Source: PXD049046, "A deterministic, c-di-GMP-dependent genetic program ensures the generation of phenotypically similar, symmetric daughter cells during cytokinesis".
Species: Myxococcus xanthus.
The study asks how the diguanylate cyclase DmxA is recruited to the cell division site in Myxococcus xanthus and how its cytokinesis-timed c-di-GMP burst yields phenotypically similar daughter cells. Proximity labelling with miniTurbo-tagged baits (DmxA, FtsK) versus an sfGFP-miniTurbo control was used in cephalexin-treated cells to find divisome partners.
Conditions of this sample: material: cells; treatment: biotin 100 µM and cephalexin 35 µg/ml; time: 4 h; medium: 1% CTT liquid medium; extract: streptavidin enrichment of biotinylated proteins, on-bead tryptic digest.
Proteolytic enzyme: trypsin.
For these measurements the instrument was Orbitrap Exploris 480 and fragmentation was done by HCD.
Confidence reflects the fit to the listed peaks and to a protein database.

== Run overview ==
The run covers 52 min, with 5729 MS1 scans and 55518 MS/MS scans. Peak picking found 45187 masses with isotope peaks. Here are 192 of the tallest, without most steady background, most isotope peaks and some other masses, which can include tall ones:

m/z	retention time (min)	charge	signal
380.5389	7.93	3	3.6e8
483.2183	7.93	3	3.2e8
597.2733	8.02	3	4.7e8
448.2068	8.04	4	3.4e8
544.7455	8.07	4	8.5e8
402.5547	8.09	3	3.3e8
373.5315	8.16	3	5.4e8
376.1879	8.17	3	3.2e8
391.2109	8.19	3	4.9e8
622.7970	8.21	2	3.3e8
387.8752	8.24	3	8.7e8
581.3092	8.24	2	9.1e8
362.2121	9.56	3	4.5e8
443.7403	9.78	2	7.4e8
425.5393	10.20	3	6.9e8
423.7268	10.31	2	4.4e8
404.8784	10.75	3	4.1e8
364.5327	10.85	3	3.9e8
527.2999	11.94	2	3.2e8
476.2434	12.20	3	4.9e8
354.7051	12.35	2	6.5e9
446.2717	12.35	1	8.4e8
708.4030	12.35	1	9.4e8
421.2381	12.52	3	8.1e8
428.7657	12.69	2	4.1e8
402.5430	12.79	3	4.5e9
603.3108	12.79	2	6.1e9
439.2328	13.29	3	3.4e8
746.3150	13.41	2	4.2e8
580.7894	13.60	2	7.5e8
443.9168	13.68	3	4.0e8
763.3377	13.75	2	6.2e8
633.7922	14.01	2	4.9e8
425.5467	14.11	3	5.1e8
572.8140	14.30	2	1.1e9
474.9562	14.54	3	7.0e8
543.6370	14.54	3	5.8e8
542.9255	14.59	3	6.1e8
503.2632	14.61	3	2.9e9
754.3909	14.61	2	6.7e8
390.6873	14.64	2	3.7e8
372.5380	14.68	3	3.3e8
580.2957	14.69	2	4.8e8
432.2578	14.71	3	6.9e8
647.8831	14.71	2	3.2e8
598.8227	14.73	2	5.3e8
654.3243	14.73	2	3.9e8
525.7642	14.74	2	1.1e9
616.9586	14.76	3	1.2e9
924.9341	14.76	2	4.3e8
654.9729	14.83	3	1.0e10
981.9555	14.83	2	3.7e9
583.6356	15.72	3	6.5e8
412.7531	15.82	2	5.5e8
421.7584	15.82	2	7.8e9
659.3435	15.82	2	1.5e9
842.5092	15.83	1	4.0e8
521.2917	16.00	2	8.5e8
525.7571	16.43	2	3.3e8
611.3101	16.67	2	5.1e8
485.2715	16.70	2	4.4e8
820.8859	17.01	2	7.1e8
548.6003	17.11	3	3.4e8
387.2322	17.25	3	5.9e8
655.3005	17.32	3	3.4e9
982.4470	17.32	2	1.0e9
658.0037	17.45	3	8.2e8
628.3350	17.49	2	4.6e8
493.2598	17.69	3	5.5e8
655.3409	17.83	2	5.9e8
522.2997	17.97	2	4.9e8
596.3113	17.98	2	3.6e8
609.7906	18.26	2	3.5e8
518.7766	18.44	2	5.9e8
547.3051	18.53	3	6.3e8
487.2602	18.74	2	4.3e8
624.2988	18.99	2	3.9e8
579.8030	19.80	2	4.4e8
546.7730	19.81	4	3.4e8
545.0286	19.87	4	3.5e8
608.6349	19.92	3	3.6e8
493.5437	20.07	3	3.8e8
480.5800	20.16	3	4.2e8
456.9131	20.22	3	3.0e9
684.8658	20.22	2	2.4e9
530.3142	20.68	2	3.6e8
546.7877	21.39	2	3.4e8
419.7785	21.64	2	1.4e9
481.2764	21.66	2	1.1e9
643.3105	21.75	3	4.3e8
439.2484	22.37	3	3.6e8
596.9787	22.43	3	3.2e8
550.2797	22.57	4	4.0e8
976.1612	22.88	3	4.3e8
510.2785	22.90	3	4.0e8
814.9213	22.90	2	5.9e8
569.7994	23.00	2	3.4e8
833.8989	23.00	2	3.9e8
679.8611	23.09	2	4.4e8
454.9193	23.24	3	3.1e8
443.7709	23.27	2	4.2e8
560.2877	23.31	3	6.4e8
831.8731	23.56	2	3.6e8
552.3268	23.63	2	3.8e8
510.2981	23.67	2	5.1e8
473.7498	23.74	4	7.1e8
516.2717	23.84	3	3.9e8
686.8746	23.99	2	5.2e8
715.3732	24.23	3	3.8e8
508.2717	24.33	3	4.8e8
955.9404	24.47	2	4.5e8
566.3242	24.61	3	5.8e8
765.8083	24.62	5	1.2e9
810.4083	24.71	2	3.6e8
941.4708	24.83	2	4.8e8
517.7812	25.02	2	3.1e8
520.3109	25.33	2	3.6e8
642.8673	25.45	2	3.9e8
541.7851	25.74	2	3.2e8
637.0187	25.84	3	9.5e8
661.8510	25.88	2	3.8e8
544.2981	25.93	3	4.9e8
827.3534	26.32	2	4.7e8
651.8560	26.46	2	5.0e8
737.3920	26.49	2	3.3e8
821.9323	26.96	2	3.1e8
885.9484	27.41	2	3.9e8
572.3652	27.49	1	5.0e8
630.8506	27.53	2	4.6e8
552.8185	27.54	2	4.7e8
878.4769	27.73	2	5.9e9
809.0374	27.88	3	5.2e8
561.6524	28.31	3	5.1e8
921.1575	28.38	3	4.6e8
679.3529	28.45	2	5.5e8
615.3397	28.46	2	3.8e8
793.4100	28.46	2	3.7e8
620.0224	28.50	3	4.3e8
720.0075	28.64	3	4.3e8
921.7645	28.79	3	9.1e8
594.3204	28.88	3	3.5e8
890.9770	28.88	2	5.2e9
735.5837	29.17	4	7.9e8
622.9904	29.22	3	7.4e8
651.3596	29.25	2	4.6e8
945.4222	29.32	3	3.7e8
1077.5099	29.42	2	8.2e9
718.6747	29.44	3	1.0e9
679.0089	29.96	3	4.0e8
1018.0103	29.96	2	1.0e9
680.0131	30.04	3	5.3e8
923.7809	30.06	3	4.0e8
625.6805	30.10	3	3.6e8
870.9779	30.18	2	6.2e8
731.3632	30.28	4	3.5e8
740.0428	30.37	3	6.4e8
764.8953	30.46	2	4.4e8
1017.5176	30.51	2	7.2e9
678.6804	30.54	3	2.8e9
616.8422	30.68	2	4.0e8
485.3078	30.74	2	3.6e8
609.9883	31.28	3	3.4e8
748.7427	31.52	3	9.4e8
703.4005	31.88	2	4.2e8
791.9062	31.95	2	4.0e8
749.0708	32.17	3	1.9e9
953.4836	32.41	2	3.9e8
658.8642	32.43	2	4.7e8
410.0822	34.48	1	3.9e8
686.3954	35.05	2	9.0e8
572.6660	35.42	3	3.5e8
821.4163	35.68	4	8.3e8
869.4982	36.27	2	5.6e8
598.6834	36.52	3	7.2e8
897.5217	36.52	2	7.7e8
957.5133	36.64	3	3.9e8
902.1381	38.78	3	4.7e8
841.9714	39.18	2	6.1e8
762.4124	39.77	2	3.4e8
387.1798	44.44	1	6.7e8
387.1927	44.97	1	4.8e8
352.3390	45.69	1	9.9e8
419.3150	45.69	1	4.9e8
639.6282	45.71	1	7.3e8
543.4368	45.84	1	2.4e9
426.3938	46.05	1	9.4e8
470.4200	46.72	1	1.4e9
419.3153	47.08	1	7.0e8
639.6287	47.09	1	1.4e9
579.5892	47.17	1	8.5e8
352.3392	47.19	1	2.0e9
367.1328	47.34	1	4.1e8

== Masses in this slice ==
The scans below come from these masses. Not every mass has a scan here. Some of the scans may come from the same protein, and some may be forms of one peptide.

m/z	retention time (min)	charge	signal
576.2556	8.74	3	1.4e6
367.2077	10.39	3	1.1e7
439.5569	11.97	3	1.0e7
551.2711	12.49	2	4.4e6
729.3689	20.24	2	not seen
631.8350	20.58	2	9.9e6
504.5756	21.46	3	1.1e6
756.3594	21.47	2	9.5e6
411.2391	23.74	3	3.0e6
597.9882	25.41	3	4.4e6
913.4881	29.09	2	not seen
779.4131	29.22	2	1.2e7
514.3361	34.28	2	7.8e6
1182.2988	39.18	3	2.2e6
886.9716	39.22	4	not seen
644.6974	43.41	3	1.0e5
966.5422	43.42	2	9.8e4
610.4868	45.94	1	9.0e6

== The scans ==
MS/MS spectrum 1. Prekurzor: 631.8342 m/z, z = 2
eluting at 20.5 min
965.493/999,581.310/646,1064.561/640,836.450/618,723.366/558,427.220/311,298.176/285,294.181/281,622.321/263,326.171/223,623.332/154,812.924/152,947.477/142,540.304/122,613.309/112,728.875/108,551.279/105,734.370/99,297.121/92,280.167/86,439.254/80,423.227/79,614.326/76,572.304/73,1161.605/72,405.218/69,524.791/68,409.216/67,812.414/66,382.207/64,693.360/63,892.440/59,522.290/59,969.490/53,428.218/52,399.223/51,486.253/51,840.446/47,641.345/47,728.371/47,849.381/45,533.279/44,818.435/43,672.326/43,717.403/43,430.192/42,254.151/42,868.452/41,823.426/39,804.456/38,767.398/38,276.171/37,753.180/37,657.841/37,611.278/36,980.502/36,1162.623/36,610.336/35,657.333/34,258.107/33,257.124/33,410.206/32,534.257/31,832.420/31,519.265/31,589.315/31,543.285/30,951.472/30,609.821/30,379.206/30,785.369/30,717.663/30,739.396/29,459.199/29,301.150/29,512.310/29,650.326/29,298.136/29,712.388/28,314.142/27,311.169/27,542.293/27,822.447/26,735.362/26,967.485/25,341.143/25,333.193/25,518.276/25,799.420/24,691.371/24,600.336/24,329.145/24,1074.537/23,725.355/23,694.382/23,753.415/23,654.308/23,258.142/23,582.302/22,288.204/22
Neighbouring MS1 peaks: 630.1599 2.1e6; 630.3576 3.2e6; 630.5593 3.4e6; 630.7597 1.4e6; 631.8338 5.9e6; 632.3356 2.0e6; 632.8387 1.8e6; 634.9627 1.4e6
ID: TPVELTAQEFK [almost certain, 99%]
Protein: DNA-binding response regulator (BHS09_06655, A0AAE6KQY1)
Fragment annotation: 294.181 is y2, 423.227 is y3, 551.279 is y4, 622.321 is y5, 723.366 is y6, 836.450 is y7, 965.493 is y8, 1064.561 is y9, 1161.605 is y10, 581.310 is y10^2, 298.176 is b3, 427.220 is b4, 540.304 is b5, 641.345 is b6, 712.388 is b7, 840.446 is b8, 969.490 is b9, 276.171 is y2-18, 405.218 is y3-18, 534.257 is y4-17, 818.435 is y7-18, 947.477 is y8-18, 572.304 is y10-18^2, 280.167 is b3-18, 522.290 is b5-18, 694.382 is b7-18, 823.426 is b8-17, 951.472 is b9-18, 399.223 is a4, 512.310 is a5, 258.107 is internal QE, 301.150 is internal TAQ, 326.171 is internal PVE, 329.145 is internal AQE, 430.192 is internal TAQE, 439.254 is internal PVEL

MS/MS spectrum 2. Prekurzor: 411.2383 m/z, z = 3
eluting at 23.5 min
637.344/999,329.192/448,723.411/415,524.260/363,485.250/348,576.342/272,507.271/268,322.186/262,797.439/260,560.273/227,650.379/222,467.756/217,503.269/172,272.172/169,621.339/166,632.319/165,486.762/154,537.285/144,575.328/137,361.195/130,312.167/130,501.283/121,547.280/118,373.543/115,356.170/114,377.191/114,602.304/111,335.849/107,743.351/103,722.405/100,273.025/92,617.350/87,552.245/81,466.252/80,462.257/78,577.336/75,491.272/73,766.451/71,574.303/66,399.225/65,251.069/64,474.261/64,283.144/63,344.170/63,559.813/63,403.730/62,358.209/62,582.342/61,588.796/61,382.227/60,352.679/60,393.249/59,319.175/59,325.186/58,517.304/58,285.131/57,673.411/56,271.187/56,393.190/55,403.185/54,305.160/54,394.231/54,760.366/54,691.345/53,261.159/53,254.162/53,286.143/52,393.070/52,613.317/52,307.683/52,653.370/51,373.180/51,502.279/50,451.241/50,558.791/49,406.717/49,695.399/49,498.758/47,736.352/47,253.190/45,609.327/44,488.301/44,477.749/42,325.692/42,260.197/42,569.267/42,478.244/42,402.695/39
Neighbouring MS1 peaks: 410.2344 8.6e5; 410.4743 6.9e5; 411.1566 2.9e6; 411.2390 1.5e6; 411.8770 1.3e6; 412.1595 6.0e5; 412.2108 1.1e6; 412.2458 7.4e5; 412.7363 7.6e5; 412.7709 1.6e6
ID: LLAHFLAHPGR [almost certain, 99%]
Protein: DNA-binding response regulator (BHS09_06655, A0AAE6KQY1)
Fragment annotation: 329.192 is y3, 466.252 is y4, 537.285 is y5, 650.379 is y6, 325.692 is y6^2, 797.439 is y7, 399.225 is y7^2, 467.756 is y8^2, 503.269 is y9^2, 335.849 is y9^3, 559.813 is y10^2, 373.543 is y10^3, 582.342 is b5, 766.451 is b7, 312.167 is y3-17
Probable co-eluting peptide: GYRPQFYFR/3 at m/z 411.88, with 322.186 is y2, 377.191 is b3, 485.250 is y3, 602.304 is b5, 632.319 is y4

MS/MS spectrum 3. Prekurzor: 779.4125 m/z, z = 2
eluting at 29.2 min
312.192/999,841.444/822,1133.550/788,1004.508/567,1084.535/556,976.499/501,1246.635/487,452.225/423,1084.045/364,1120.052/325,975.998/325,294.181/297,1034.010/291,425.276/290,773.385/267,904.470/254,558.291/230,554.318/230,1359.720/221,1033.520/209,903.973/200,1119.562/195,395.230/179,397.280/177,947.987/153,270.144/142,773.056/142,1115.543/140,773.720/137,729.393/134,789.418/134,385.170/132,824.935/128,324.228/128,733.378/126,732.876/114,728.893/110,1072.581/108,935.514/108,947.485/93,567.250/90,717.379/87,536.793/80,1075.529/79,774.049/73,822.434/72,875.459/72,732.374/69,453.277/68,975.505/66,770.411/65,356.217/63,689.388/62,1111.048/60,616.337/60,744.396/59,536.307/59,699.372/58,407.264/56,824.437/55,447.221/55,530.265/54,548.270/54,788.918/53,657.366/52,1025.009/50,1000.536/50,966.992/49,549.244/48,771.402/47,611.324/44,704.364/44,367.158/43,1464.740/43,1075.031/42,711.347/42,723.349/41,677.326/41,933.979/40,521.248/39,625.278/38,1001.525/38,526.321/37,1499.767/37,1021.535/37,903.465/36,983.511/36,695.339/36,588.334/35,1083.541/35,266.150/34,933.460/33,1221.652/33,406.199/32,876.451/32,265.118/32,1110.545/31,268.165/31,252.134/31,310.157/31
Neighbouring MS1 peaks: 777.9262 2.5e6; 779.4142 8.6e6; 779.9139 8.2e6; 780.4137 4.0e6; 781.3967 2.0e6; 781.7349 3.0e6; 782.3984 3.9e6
ID: TPLIEYPSVYTFK [almost certain, 99%]
Protein: Uncharacterized protein (MXAN_3189, Q1D7I3)
Fragment annotation: 294.181 is y2, 395.230 is y3, 558.291 is y4, 657.366 is y5, 744.396 is y6, 841.444 is y7, 1004.508 is y8, 1133.550 is y9, 1246.635 is y10, 1359.720 is y11, 728.893 is y12^2, 312.192 is b3, 425.276 is b4, 554.318 is b5, 717.379 is b6, 1000.536 is b9, 1115.543 is y9-18, 407.264 is b4-18, 536.307 is b5-18, 699.372 is b6-18, 397.280 is a4, 526.321 is a5, 689.388 is a6, 770.411 is precursor-18^2, 265.118 is internal YT, 324.228 is internal PLI, 356.217 is internal LIE, 406.199 is internal IEY, 447.221 is internal YPSV, 548.270 is internal PSVYT, 616.337 is internal PLIEY, 695.339 is internal PSVYTF, 729.393 is y12^2 iso1

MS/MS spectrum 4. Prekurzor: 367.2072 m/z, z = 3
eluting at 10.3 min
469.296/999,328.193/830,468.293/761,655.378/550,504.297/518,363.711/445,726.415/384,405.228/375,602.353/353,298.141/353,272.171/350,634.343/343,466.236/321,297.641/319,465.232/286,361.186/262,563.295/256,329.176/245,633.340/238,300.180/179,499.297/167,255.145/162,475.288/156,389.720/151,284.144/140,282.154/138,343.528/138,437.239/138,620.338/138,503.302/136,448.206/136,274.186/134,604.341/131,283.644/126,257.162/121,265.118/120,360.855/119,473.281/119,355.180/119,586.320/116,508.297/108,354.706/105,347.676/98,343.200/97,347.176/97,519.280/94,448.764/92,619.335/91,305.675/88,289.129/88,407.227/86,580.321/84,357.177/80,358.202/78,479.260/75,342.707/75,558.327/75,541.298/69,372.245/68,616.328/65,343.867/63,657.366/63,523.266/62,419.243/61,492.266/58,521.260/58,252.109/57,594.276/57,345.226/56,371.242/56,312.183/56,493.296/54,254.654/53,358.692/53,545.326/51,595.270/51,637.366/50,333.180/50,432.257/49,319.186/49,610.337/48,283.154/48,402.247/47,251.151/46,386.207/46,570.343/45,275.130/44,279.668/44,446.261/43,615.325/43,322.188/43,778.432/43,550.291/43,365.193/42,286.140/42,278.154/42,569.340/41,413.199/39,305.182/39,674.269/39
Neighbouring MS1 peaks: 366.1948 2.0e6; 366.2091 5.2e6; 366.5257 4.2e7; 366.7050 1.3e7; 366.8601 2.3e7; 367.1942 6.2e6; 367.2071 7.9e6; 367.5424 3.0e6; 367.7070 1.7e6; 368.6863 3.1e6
ID: AHLPAHAQVR [highly likely, 90%]
Protein: AB hydrolase-1 domain-containing protein (Q84FE8)
Fragment annotation: 274.186 is y2, 402.247 is y3, 473.281 is y4, 610.337 is y5, 305.675 is y5^2, 778.432 is y7, 389.720 is y7^2, 446.261 is y8^2, 343.528 is y9^3, 322.188 is b3, 419.243 is b4, 257.162 is y2-17
Probable co-eluting peptide: RGNHEVMVR/3 at m/z 366.53, with 405.228 is y3, 465.232 is b4, 504.297 is y4, 594.276 is b5, 633.340 is y5

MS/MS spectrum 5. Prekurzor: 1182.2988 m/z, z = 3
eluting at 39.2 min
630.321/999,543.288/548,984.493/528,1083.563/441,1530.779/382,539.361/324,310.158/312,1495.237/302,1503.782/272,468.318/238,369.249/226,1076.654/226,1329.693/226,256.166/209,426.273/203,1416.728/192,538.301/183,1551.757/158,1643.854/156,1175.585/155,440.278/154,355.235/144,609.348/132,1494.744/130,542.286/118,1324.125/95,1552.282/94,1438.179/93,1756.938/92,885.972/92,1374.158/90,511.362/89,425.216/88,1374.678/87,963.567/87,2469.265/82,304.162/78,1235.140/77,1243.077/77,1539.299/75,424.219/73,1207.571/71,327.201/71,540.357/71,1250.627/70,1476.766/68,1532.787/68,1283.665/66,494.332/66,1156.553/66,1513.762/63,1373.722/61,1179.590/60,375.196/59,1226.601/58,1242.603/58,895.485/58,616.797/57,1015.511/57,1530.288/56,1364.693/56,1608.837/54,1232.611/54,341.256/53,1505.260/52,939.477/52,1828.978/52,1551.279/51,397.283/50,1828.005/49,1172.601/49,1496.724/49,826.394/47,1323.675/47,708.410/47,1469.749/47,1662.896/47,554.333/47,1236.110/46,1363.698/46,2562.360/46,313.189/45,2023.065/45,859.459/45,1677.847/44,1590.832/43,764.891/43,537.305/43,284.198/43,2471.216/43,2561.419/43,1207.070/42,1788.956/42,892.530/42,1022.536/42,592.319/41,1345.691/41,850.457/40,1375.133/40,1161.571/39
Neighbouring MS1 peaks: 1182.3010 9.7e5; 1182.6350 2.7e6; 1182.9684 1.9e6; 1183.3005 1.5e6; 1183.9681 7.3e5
ID: ALALVAPAGAQLPEAENTALLNSFVVK[Biotin]SPAEAR [highly likely, 90%]
Protein: AB hydrolase-1 domain-containing protein (Q84FE8)
Fragment annotation: 375.196 is y3, 543.288 is y5, 630.321 is y6, 984.493 is y7, 1083.563 is y8, 542.286 is y8^2, 1329.693 is y10, 1416.728 is y11, 1530.779 is y12, 1643.854 is y13, 1756.938 is y14, 1828.005 is y15, 2469.265 is y21, 1235.140 is y21^2, 1503.782 is y27^2, 1539.299 is y28^2, 256.166 is b3, 369.249 is b4, 468.318 is b5, 539.361 is b6, 963.567 is b11, 1076.654 is b12, 1788.956 is b19, 2561.419 is b26, 1513.762 is y12-17, 1226.601 is y21-17^2, 1494.744 is y27-18^2, 1495.237 is y27-17^2, 1530.288 is y28-18^2, 341.256 is a4, 511.362 is a6, 284.198 is internal ALV, 313.189 is internal AQL, 355.235 is internal ALVA, 397.283 is internal LALV, 425.216 is internal PAGAQ, 538.301 is internal PAGAQL

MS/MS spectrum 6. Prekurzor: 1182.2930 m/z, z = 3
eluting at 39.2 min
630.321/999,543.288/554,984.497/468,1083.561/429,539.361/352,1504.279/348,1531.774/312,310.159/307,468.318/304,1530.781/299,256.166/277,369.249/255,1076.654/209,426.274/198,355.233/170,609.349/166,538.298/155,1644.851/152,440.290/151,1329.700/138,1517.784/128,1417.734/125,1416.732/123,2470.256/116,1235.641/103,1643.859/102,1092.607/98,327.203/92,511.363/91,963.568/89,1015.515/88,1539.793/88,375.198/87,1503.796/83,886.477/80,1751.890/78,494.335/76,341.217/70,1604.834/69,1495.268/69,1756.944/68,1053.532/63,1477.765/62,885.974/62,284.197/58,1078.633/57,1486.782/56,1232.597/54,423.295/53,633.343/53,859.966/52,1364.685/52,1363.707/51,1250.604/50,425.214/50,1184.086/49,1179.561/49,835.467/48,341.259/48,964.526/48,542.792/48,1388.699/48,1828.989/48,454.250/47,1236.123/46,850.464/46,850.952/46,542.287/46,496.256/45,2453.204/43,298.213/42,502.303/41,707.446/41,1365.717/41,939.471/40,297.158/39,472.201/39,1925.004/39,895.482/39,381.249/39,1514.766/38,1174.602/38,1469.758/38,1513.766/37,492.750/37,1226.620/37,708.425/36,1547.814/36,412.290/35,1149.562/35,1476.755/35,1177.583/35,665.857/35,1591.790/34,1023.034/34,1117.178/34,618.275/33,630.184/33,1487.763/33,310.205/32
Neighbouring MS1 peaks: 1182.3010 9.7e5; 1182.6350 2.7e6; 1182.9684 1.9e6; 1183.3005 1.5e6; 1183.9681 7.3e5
Same precursor as scan 5 and at about the same time. Shared peaks include that scan's y7, y8, y8^2, y10, y11, y12, y13 and y14.
ID: ALALVAPAGAQLPEAENTALLNSFVVK[Biotin]SPAEAR [highly likely, 90%]
Protein: AB hydrolase-1 domain-containing protein (Q84FE8)
Fragment annotation: 375.198 is y3, 543.288 is y5, 630.321 is y6, 984.497 is y7, 492.750 is y7^2, 1083.561 is y8, 542.287 is y8^2, 1329.700 is y10, 1416.732 is y11, 1530.781 is y12, 1643.859 is y13, 1756.944 is y14, 256.166 is b3, 369.249 is b4, 468.318 is b5, 539.361 is b6, 707.446 is b8, 963.568 is b11, 1076.654 is b12, 1513.766 is y12-17, 1177.583 is y20-18^2, 1226.620 is y21-17^2, 1495.268 is y27-17^2, 511.363 is a6, 284.197 is internal ALV, 297.158 is internal APAG, 298.213 is internal LAL, 341.217 is internal LLN, 355.233 is internal ALVA, 381.249 is internal LVAP, 425.214 is internal PAGAQ, 454.250 is internal VK[Biotin], 538.298 is internal PAGAQL, 542.792 is y8^2 iso1, 1417.734 is y11 iso1, 1514.766 is y12-17 iso1, 1531.774 is y12 iso1, 1644.851 is y13 iso1

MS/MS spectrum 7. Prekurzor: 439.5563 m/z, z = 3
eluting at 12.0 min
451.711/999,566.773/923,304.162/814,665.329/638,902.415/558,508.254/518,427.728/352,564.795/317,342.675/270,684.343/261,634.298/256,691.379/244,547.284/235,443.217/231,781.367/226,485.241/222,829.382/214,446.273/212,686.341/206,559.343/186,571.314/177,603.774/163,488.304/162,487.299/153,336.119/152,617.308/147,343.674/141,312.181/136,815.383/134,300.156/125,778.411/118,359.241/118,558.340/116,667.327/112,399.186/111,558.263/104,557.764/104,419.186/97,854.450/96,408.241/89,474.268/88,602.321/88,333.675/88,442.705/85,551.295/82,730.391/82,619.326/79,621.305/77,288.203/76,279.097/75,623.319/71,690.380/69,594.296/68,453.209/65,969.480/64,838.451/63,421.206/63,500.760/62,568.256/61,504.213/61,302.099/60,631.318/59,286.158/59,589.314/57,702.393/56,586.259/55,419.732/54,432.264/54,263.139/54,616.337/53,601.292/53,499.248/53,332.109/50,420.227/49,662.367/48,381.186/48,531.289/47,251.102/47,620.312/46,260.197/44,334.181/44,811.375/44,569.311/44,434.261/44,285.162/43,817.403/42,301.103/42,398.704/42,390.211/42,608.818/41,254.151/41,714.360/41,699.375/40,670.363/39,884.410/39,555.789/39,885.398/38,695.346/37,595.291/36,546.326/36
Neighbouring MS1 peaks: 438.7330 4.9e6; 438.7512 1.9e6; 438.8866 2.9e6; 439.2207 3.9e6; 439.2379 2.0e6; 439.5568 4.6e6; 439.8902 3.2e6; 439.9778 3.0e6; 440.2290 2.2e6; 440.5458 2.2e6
ID: AIYDGLHKDER [almost certain, 99%]
Protein: Uncharacterized protein (MXAN_3189, Q1D7I3)
Fragment annotation: 304.162 is y2, 419.186 is y3, 547.284 is y4, 684.343 is y5, 342.675 is y5^2, 854.450 is y7, 427.728 is y7^2, 969.480 is y8, 485.241 is y8^2, 566.773 is y9^2, 623.319 is y10^2, 390.211 is y6-18^2, 557.764 is y9-18^2, 558.263 is y9-17^2, 336.119 is internal YDG, 381.186 is internal HKD
Probable co-eluting peptide: VIAC[Carbamidomethyl]SLSK/2 at m/z 439.24, with 434.261 is y4, 594.296 is y5, 665.329 is y6, 778.411 is y7

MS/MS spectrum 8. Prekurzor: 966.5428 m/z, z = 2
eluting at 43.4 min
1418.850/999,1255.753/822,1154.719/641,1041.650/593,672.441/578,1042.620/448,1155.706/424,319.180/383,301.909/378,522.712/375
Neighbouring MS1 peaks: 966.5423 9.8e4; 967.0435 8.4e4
ID: LGEDVYTLQQISALILR [highly likely, 90%]
Protein: DnaK family protein (MXAN_3778, Q1D5W3)
Fragment annotation: 672.441 is y6, 1041.650 is y9, 1154.719 is y10, 1255.753 is y11, 1418.850 is y12

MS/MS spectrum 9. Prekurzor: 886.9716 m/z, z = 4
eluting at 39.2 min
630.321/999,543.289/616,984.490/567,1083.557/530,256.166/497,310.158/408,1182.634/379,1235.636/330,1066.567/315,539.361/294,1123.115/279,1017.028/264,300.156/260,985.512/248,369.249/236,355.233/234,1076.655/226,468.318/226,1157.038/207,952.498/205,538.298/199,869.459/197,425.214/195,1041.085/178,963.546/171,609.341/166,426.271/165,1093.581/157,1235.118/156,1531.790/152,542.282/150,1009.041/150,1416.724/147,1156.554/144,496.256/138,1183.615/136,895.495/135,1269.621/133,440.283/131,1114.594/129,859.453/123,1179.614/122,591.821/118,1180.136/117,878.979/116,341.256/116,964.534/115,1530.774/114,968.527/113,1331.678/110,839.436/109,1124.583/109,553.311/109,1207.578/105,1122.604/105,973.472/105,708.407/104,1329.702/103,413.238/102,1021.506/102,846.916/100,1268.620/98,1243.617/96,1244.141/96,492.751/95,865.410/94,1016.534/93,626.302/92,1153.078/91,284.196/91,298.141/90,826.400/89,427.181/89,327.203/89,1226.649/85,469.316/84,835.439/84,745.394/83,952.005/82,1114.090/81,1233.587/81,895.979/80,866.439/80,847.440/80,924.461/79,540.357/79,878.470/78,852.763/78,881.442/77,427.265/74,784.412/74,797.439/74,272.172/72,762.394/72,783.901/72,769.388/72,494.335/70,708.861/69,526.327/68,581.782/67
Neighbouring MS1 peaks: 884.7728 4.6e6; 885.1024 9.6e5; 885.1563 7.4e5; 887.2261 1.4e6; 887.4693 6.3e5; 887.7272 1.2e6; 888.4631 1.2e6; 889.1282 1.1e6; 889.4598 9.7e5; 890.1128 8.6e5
ID: ALALVAPAGAQLPEAENTALLNSFVVK[Biotin]SPAEAR [about even, 40%]; none of these [about even, 60%]
Protein: AB hydrolase-1 domain-containing protein (Q84FE8), if the peptide is right
Fragment annotation: 543.289 is y5, 630.321 is y6, 984.490 is y7, 492.751 is y7^2, 1083.557 is y8, 542.282 is y8^2, 1182.634 is y9, 591.821 is y9^2, 1329.702 is y10, 1416.724 is y11, 708.861 is y11^2, 1530.774 is y12, 878.979 is y14^2, 1235.118 is y21^2, 256.166 is b3, 369.249 is b4, 468.318 is b5, 539.361 is b6, 963.546 is b11, 1076.655 is b12, 341.256 is a4, 284.196 is internal ALV, 298.141 is internal PEA, 355.233 is internal ALVA, 425.214 is internal PAGAQ, 427.181 is internal PEAE, 538.298 is internal PAGAQL, 1531.790 is y12 iso1

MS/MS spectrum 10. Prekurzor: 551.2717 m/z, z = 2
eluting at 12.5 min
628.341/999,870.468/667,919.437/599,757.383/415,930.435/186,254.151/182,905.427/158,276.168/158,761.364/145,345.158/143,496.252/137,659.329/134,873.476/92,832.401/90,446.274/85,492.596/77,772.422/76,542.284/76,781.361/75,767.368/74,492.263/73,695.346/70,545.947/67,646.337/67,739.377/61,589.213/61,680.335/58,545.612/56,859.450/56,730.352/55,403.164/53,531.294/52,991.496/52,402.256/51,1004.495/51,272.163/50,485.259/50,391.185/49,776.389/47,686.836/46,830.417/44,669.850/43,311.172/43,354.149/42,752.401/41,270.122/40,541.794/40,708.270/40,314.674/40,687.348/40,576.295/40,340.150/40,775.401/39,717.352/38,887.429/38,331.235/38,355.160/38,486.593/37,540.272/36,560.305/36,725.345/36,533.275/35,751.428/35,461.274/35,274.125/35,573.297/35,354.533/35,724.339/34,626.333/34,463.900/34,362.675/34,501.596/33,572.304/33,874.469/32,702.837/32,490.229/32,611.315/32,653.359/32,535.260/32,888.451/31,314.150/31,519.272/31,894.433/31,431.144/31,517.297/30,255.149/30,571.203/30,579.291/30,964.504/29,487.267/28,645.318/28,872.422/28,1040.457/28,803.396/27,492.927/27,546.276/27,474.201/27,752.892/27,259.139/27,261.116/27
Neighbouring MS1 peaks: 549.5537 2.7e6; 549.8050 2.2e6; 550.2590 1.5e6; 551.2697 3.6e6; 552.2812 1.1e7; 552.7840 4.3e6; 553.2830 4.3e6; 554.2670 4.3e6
ID: AC[Carbamidomethyl]LEPEQVR [almost certain, 99%]
Protein: AB hydrolase-1 domain-containing protein (Q84FE8)
Fragment annotation: 628.341 is y5, 314.674 is y5^2, 757.383 is y6, 870.468 is y7, 345.158 is b3, 474.201 is b4, 611.315 is y5-17, 739.377 is y6-18, 355.160 is internal PEQ, 403.164 is internal C[Carbamidomethyl]LE

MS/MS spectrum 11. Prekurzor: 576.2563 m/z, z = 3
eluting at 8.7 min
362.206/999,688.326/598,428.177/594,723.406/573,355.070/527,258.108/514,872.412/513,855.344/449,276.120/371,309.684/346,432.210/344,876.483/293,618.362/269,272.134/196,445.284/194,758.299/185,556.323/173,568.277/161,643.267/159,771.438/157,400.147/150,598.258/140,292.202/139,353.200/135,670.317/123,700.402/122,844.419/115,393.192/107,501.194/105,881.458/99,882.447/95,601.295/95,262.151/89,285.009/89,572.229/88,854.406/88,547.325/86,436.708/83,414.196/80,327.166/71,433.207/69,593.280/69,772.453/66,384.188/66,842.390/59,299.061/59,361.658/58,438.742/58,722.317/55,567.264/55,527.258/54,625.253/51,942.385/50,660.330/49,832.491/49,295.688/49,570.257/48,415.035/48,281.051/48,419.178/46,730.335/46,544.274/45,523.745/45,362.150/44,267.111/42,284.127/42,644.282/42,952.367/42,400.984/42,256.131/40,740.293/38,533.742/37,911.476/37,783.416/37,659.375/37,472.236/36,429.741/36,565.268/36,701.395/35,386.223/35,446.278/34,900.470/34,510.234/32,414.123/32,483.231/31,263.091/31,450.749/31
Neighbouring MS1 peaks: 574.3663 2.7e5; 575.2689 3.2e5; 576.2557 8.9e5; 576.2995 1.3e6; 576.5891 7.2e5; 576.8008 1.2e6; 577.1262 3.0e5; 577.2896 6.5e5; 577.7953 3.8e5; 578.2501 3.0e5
ID: TVRDESPSPDAATHED [almost certain, 99%]
Protein: Type I restriction enzyme R protein N-terminal domain-containing protein (MXAN_6798, Q1CXF8)
Fragment annotation: 263.091 is y2, 400.147 is y3, 501.194 is y4, 572.229 is y5, 643.267 is y6, 758.299 is y7, 855.344 is y8, 428.177 is y8^2, 942.385 is y9, 601.295 is b5, 688.326 is b6, 393.192 is b7^2, 872.412 is b8, 436.708 is b8^2, 625.253 is y6-18, 740.293 is y7-18, 419.178 is y8-18^2, 670.317 is b6-18, 384.188 is b7-18^2, 854.406 is b8-18, 533.742 is b10-18^2, 660.330 is a6, 844.419 is a8, 570.257 is precursor-18^3, 258.108 is internal DAA, 284.127 is internal PDA

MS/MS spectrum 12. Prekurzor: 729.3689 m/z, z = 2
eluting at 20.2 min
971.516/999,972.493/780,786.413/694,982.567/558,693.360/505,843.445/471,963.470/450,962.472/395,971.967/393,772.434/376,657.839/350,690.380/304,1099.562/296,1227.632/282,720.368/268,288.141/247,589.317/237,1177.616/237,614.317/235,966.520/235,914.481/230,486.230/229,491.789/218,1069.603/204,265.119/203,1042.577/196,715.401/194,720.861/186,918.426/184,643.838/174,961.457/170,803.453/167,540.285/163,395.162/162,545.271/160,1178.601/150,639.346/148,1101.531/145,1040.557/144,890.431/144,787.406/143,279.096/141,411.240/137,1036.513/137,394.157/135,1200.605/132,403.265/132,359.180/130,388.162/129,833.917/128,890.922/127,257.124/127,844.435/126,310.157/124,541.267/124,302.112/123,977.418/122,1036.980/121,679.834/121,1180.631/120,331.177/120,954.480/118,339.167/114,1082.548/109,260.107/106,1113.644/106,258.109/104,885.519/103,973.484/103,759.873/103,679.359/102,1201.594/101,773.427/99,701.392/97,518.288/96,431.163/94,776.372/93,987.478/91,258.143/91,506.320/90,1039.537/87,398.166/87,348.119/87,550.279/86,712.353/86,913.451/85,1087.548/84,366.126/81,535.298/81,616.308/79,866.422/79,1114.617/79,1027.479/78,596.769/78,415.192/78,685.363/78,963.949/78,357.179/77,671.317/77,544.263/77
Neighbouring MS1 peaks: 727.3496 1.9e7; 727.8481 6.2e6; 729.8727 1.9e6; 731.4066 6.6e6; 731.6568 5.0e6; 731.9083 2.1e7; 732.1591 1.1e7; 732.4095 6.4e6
ID: VMGAQGAGFVEHVR [almost certain, 99%]
Protein: Uncharacterized protein (MXAN_3189, Q1D7I3)
Fragment annotation: 411.240 is y3, 540.285 is y4, 639.346 is y5, 786.413 is y6, 843.445 is y7, 914.481 is y8, 971.516 is y9, 1099.562 is y10, 550.279 is y10^2, 1227.632 is y12, 614.317 is y12^2, 679.834 is y13^2, 288.141 is b3, 359.180 is b4, 544.263 is b6, 954.480 is y9-17, 1082.548 is y10-17, 671.317 is y13-17^2, 331.177 is a4, 720.368 is precursor-18^2, 720.861 is precursor-17^2, 257.124 is internal GAQ, 260.107 is internal MGA, 388.162 is internal MGAQ

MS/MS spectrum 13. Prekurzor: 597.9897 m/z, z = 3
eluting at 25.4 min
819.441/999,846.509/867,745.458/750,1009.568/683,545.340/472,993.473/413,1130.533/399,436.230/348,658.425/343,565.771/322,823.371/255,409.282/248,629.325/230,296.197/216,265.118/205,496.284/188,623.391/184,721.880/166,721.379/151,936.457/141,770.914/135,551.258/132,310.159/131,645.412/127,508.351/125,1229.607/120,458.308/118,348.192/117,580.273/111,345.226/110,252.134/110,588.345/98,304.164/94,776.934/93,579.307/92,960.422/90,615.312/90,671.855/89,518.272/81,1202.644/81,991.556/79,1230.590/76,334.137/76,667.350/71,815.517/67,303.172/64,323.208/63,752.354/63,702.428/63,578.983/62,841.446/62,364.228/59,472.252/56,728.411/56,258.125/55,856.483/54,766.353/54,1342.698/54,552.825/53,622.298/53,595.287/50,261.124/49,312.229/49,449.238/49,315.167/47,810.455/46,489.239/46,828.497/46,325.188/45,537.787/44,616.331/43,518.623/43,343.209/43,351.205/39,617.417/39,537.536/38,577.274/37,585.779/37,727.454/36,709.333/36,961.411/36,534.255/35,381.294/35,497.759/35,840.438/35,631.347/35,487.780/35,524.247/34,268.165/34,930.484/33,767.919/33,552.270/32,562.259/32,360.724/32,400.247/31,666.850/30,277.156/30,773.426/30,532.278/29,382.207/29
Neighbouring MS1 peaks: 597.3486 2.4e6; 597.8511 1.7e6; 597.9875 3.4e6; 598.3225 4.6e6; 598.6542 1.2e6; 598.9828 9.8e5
ID: GPPVVLVHGLGGSAN[Deamidated]GFGR [almost certain, 99%]
Protein: AB hydrolase-1 domain-containing protein (Q84FE8)
Fragment annotation: 436.230 is y4, 551.258 is y5, 622.298 is y6, 709.333 is y7, 766.353 is y8, 823.371 is y9, 936.457 is y10, 993.473 is y11, 1130.533 is y12, 565.771 is y12^2, 1229.607 is y13, 615.312 is y13^2, 1342.698 is y14, 671.855 is y14^2, 721.379 is y15^2, 770.914 is y16^2, 819.441 is y17^2, 578.983 is y18^3, 252.134 is b3, 351.205 is b4, 400.247 is b8^2, 545.340 is b6-18, 323.208 is a4, 296.197 is internal PVV, 312.229 is internal VVL, 315.167 is internal LGGS, 409.282 is internal PVVL, 508.351 is internal PVVLV, 645.412 is internal PVVLVH, 721.880 is y15^2 iso1

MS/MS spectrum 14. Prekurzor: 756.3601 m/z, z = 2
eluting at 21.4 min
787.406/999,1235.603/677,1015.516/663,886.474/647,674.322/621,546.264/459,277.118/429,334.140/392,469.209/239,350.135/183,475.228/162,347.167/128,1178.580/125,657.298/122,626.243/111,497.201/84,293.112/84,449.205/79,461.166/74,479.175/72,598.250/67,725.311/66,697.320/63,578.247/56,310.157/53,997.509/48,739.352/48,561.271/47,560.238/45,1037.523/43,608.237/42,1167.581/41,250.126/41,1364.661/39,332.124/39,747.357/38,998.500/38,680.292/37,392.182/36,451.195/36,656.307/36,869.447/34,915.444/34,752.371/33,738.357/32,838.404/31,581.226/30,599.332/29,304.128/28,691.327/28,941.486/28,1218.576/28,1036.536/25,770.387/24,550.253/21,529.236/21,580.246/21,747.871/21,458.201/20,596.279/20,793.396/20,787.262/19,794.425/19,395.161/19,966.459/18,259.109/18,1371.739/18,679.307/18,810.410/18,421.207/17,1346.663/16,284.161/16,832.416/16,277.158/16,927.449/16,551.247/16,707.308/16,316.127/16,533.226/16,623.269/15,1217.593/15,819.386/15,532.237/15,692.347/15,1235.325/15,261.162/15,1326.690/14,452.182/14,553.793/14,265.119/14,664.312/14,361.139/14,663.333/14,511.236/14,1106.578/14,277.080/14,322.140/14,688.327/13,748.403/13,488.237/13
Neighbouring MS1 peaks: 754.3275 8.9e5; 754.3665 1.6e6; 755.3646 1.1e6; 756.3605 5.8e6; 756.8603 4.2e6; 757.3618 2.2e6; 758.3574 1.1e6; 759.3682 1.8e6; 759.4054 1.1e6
ID: FEGYEVLQAQDGR [almost certain, 99%]
Protein: DNA-binding response regulator (BHS09_06655, A0AAE6KQY1)
Fragment annotation: 347.167 is y3, 475.228 is y4, 546.264 is y5, 674.322 is y6, 787.406 is y7, 886.474 is y8, 1015.516 is y9, 1178.580 is y10, 1235.603 is y11, 277.118 is b2, 334.140 is b3, 497.201 is b4, 626.243 is b5, 725.311 is b6, 838.404 is b7, 966.459 is b8, 458.201 is y4-17, 529.236 is y5-17, 656.307 is y6-18, 657.298 is y6-17, 869.447 is y8-17, 997.509 is y9-18, 998.500 is y9-17, 1217.593 is y11-18, 1218.576 is y11-17, 259.109 is b2-18, 316.127 is b3-18, 608.237 is b5-18, 707.308 is b6-18, 469.209 is a4, 598.250 is a5, 697.320 is a6, 747.357 is precursor-18^2, 265.119 is internal YE-28, 293.112 is internal YE, 332.124 is internal EGY-18, 350.135 is internal EGY, 392.182 is internal YEV, 449.205 is internal GYEV, 479.175 is internal EGYE

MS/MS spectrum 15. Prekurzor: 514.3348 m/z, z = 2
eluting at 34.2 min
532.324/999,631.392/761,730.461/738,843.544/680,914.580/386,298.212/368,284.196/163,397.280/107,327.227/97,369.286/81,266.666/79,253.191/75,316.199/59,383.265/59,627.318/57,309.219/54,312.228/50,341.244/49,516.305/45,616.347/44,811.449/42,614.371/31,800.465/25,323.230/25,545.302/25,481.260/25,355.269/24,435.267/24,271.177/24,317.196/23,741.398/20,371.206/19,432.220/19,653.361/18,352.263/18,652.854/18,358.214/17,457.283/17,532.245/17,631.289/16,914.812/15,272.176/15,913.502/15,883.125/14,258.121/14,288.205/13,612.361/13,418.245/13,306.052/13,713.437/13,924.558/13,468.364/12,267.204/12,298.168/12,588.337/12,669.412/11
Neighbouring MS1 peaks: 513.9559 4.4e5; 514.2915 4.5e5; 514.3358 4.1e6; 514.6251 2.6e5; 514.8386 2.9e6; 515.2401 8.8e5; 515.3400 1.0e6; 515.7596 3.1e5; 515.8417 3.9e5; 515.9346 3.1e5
ID: IALVVPFIR [almost certain, 99%]
Protein: Type I restriction enzyme R protein N-terminal domain-containing protein (MXAN_6798, Q1CXF8)
Fragment annotation: 288.205 is y2, 435.267 is y3, 532.324 is y4, 266.666 is y4^2, 631.392 is y5, 316.199 is y5^2, 730.461 is y6, 843.544 is y7, 914.580 is y8, 298.212 is b3, 397.280 is b4, 271.177 is y2-17, 418.245 is y3-17, 614.371 is y5-17, 713.437 is y6-17, 369.286 is a4, 284.196 is internal ALV, 312.228 is internal LVV, 358.214 is internal PFI, 383.265 is internal ALVV, 457.283 is internal VPFI
Probable co-eluting peptide: RGEGNLLALAIDAAR/3 at m/z 513.96, with 317.196 is y3, 432.220 is y4, 545.302 is y5, 627.318 is b6, 800.465 is y8

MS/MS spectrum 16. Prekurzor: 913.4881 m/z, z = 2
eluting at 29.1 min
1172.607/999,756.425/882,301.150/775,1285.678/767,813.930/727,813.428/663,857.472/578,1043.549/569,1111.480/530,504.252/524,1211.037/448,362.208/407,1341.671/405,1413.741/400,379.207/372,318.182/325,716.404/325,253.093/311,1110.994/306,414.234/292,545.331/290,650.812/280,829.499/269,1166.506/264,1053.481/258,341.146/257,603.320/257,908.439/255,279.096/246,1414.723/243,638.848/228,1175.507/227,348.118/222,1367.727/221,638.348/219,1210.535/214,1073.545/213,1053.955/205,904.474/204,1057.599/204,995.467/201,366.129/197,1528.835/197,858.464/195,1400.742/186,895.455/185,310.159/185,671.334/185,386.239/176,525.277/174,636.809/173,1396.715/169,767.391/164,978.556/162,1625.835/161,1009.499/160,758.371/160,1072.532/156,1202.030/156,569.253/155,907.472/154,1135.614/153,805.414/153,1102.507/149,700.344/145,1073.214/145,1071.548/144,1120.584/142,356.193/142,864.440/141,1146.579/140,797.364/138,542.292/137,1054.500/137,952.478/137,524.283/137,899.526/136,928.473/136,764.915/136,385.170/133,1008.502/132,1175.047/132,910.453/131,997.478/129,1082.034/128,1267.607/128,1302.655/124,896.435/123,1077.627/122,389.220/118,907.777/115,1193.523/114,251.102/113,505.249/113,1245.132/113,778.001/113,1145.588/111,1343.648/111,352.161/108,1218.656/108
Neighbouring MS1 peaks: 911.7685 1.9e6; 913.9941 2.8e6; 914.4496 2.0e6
ID: VTPQDIDEVILVGGQSR [almost certain, 99%]
Protein: DnaK family protein (MXAN_3778, Q1D5W3)
Fragment annotation: 504.252 is y5, 603.320 is y6, 716.404 is y7, 829.499 is y8, 1057.599 is y10, 1172.607 is y11, 1400.742 is y13, 764.915 is y14^2, 1625.835 is y15, 813.428 is y15^2, 997.478 is b9, 904.474 is precursor-18^2, 813.930 is y15^2 iso1
Probable co-eluting peptide: SVNIQLEWTPNPSTLK/2 at m/z 913.99, with 301.150 is b3, 414.234 is b4, 542.292 is b5, 545.331 is y5, 756.425 is y7, 857.472 is y8, 1043.549 is y9, 1071.548 is b9, 1285.678 is y11, 1413.741 is y12

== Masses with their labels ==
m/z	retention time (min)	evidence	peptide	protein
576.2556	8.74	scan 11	TVRDESPSPDAATHED	Type I restriction enzyme R protein N-terminal domain-containing protein (Q1CXF8)
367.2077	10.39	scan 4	AHLPAHAQVR	AB hydrolase-1 domain-containing protein (Q84FE8)
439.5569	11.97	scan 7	AIYDGLHKDER	Uncharacterized protein (Q1D7I3)
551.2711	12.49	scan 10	AC[Carbamidomethyl]LEPEQVR	AB hydrolase-1 domain-containing protein (Q84FE8)
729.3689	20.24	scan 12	VMGAQGAGFVEHVR	Uncharacterized protein (Q1D7I3)
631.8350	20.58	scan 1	TPVELTAQEFK	DNA-binding response regulator (A0AAE6KQY1)
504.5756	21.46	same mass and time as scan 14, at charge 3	FEGYEVLQAQDGR	DNA-binding response regulator (A0AAE6KQY1)
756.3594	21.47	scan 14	FEGYEVLQAQDGR	DNA-binding response regulator (A0AAE6KQY1)
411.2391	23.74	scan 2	LLAHFLAHPGR	DNA-binding response regulator (A0AAE6KQY1)
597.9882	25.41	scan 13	GPPVVLVHGLGGSAN[Deamidated]GFGR	AB hydrolase-1 domain-containing protein (Q84FE8)
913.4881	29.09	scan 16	VTPQDIDEVILVGGQSR	DnaK family protein (Q1D5W3)
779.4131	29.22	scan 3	TPLIEYPSVYTFK	Uncharacterized protein (Q1D7I3)
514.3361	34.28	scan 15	IALVVPFIR	Type I restriction enzyme R protein N-terminal domain-containing protein (Q1CXF8)
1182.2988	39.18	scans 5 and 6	ALALVAPAGAQLPEAENTALLNSFVVK[Biotin]SPAEAR	AB hydrolase-1 domain-containing protein (Q84FE8)
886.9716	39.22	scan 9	ALALVAPAGAQLPEAENTALLNSFVVK[Biotin]SPAEAR (only a guess)	AB hydrolase-1 domain-containing protein (Q84FE8), if the peptide is right
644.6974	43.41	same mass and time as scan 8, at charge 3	LGEDVYTLQQISALILR	DnaK family protein (Q1D5W3)
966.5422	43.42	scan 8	LGEDVYTLQQISALILR	DnaK family protein (Q1D5W3)
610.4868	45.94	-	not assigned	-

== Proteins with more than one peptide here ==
- Scans 1, 2 and 14: 3 peptides of DNA-binding response regulator (BHS09_06655, A0AAE6KQY1). These scans cover residues 27-39 and 155-176 of its 232 residues.
- Scans 3, 7 and 12: 3 peptides of Uncharacterized protein (MXAN_3189, Q1D7I3). These scans cover residues 17-43 and 86-96 of its 101 residues.
- Scans 4, 5, 6, 10 and 13: 4 peptides of AB hydrolase-1 domain-containing protein (Q84FE8). These scans cover residues 43-61, 138-170, 212-220 and 247-256 of its 286 residues. Scan 9 may belong here too.
- Scans 8 and 16: 2 peptides of DnaK family protein (MXAN_3778, Q1D5W3). These scans cover residues 281-297 and 500-516 of its 772 residues.
- Scans 11 and 15: 2 peptides of Type I restriction enzyme R protein N-terminal domain-containing protein (MXAN_6798, Q1CXF8). These scans cover residues 28-36 and 405-420 of its 430 residues.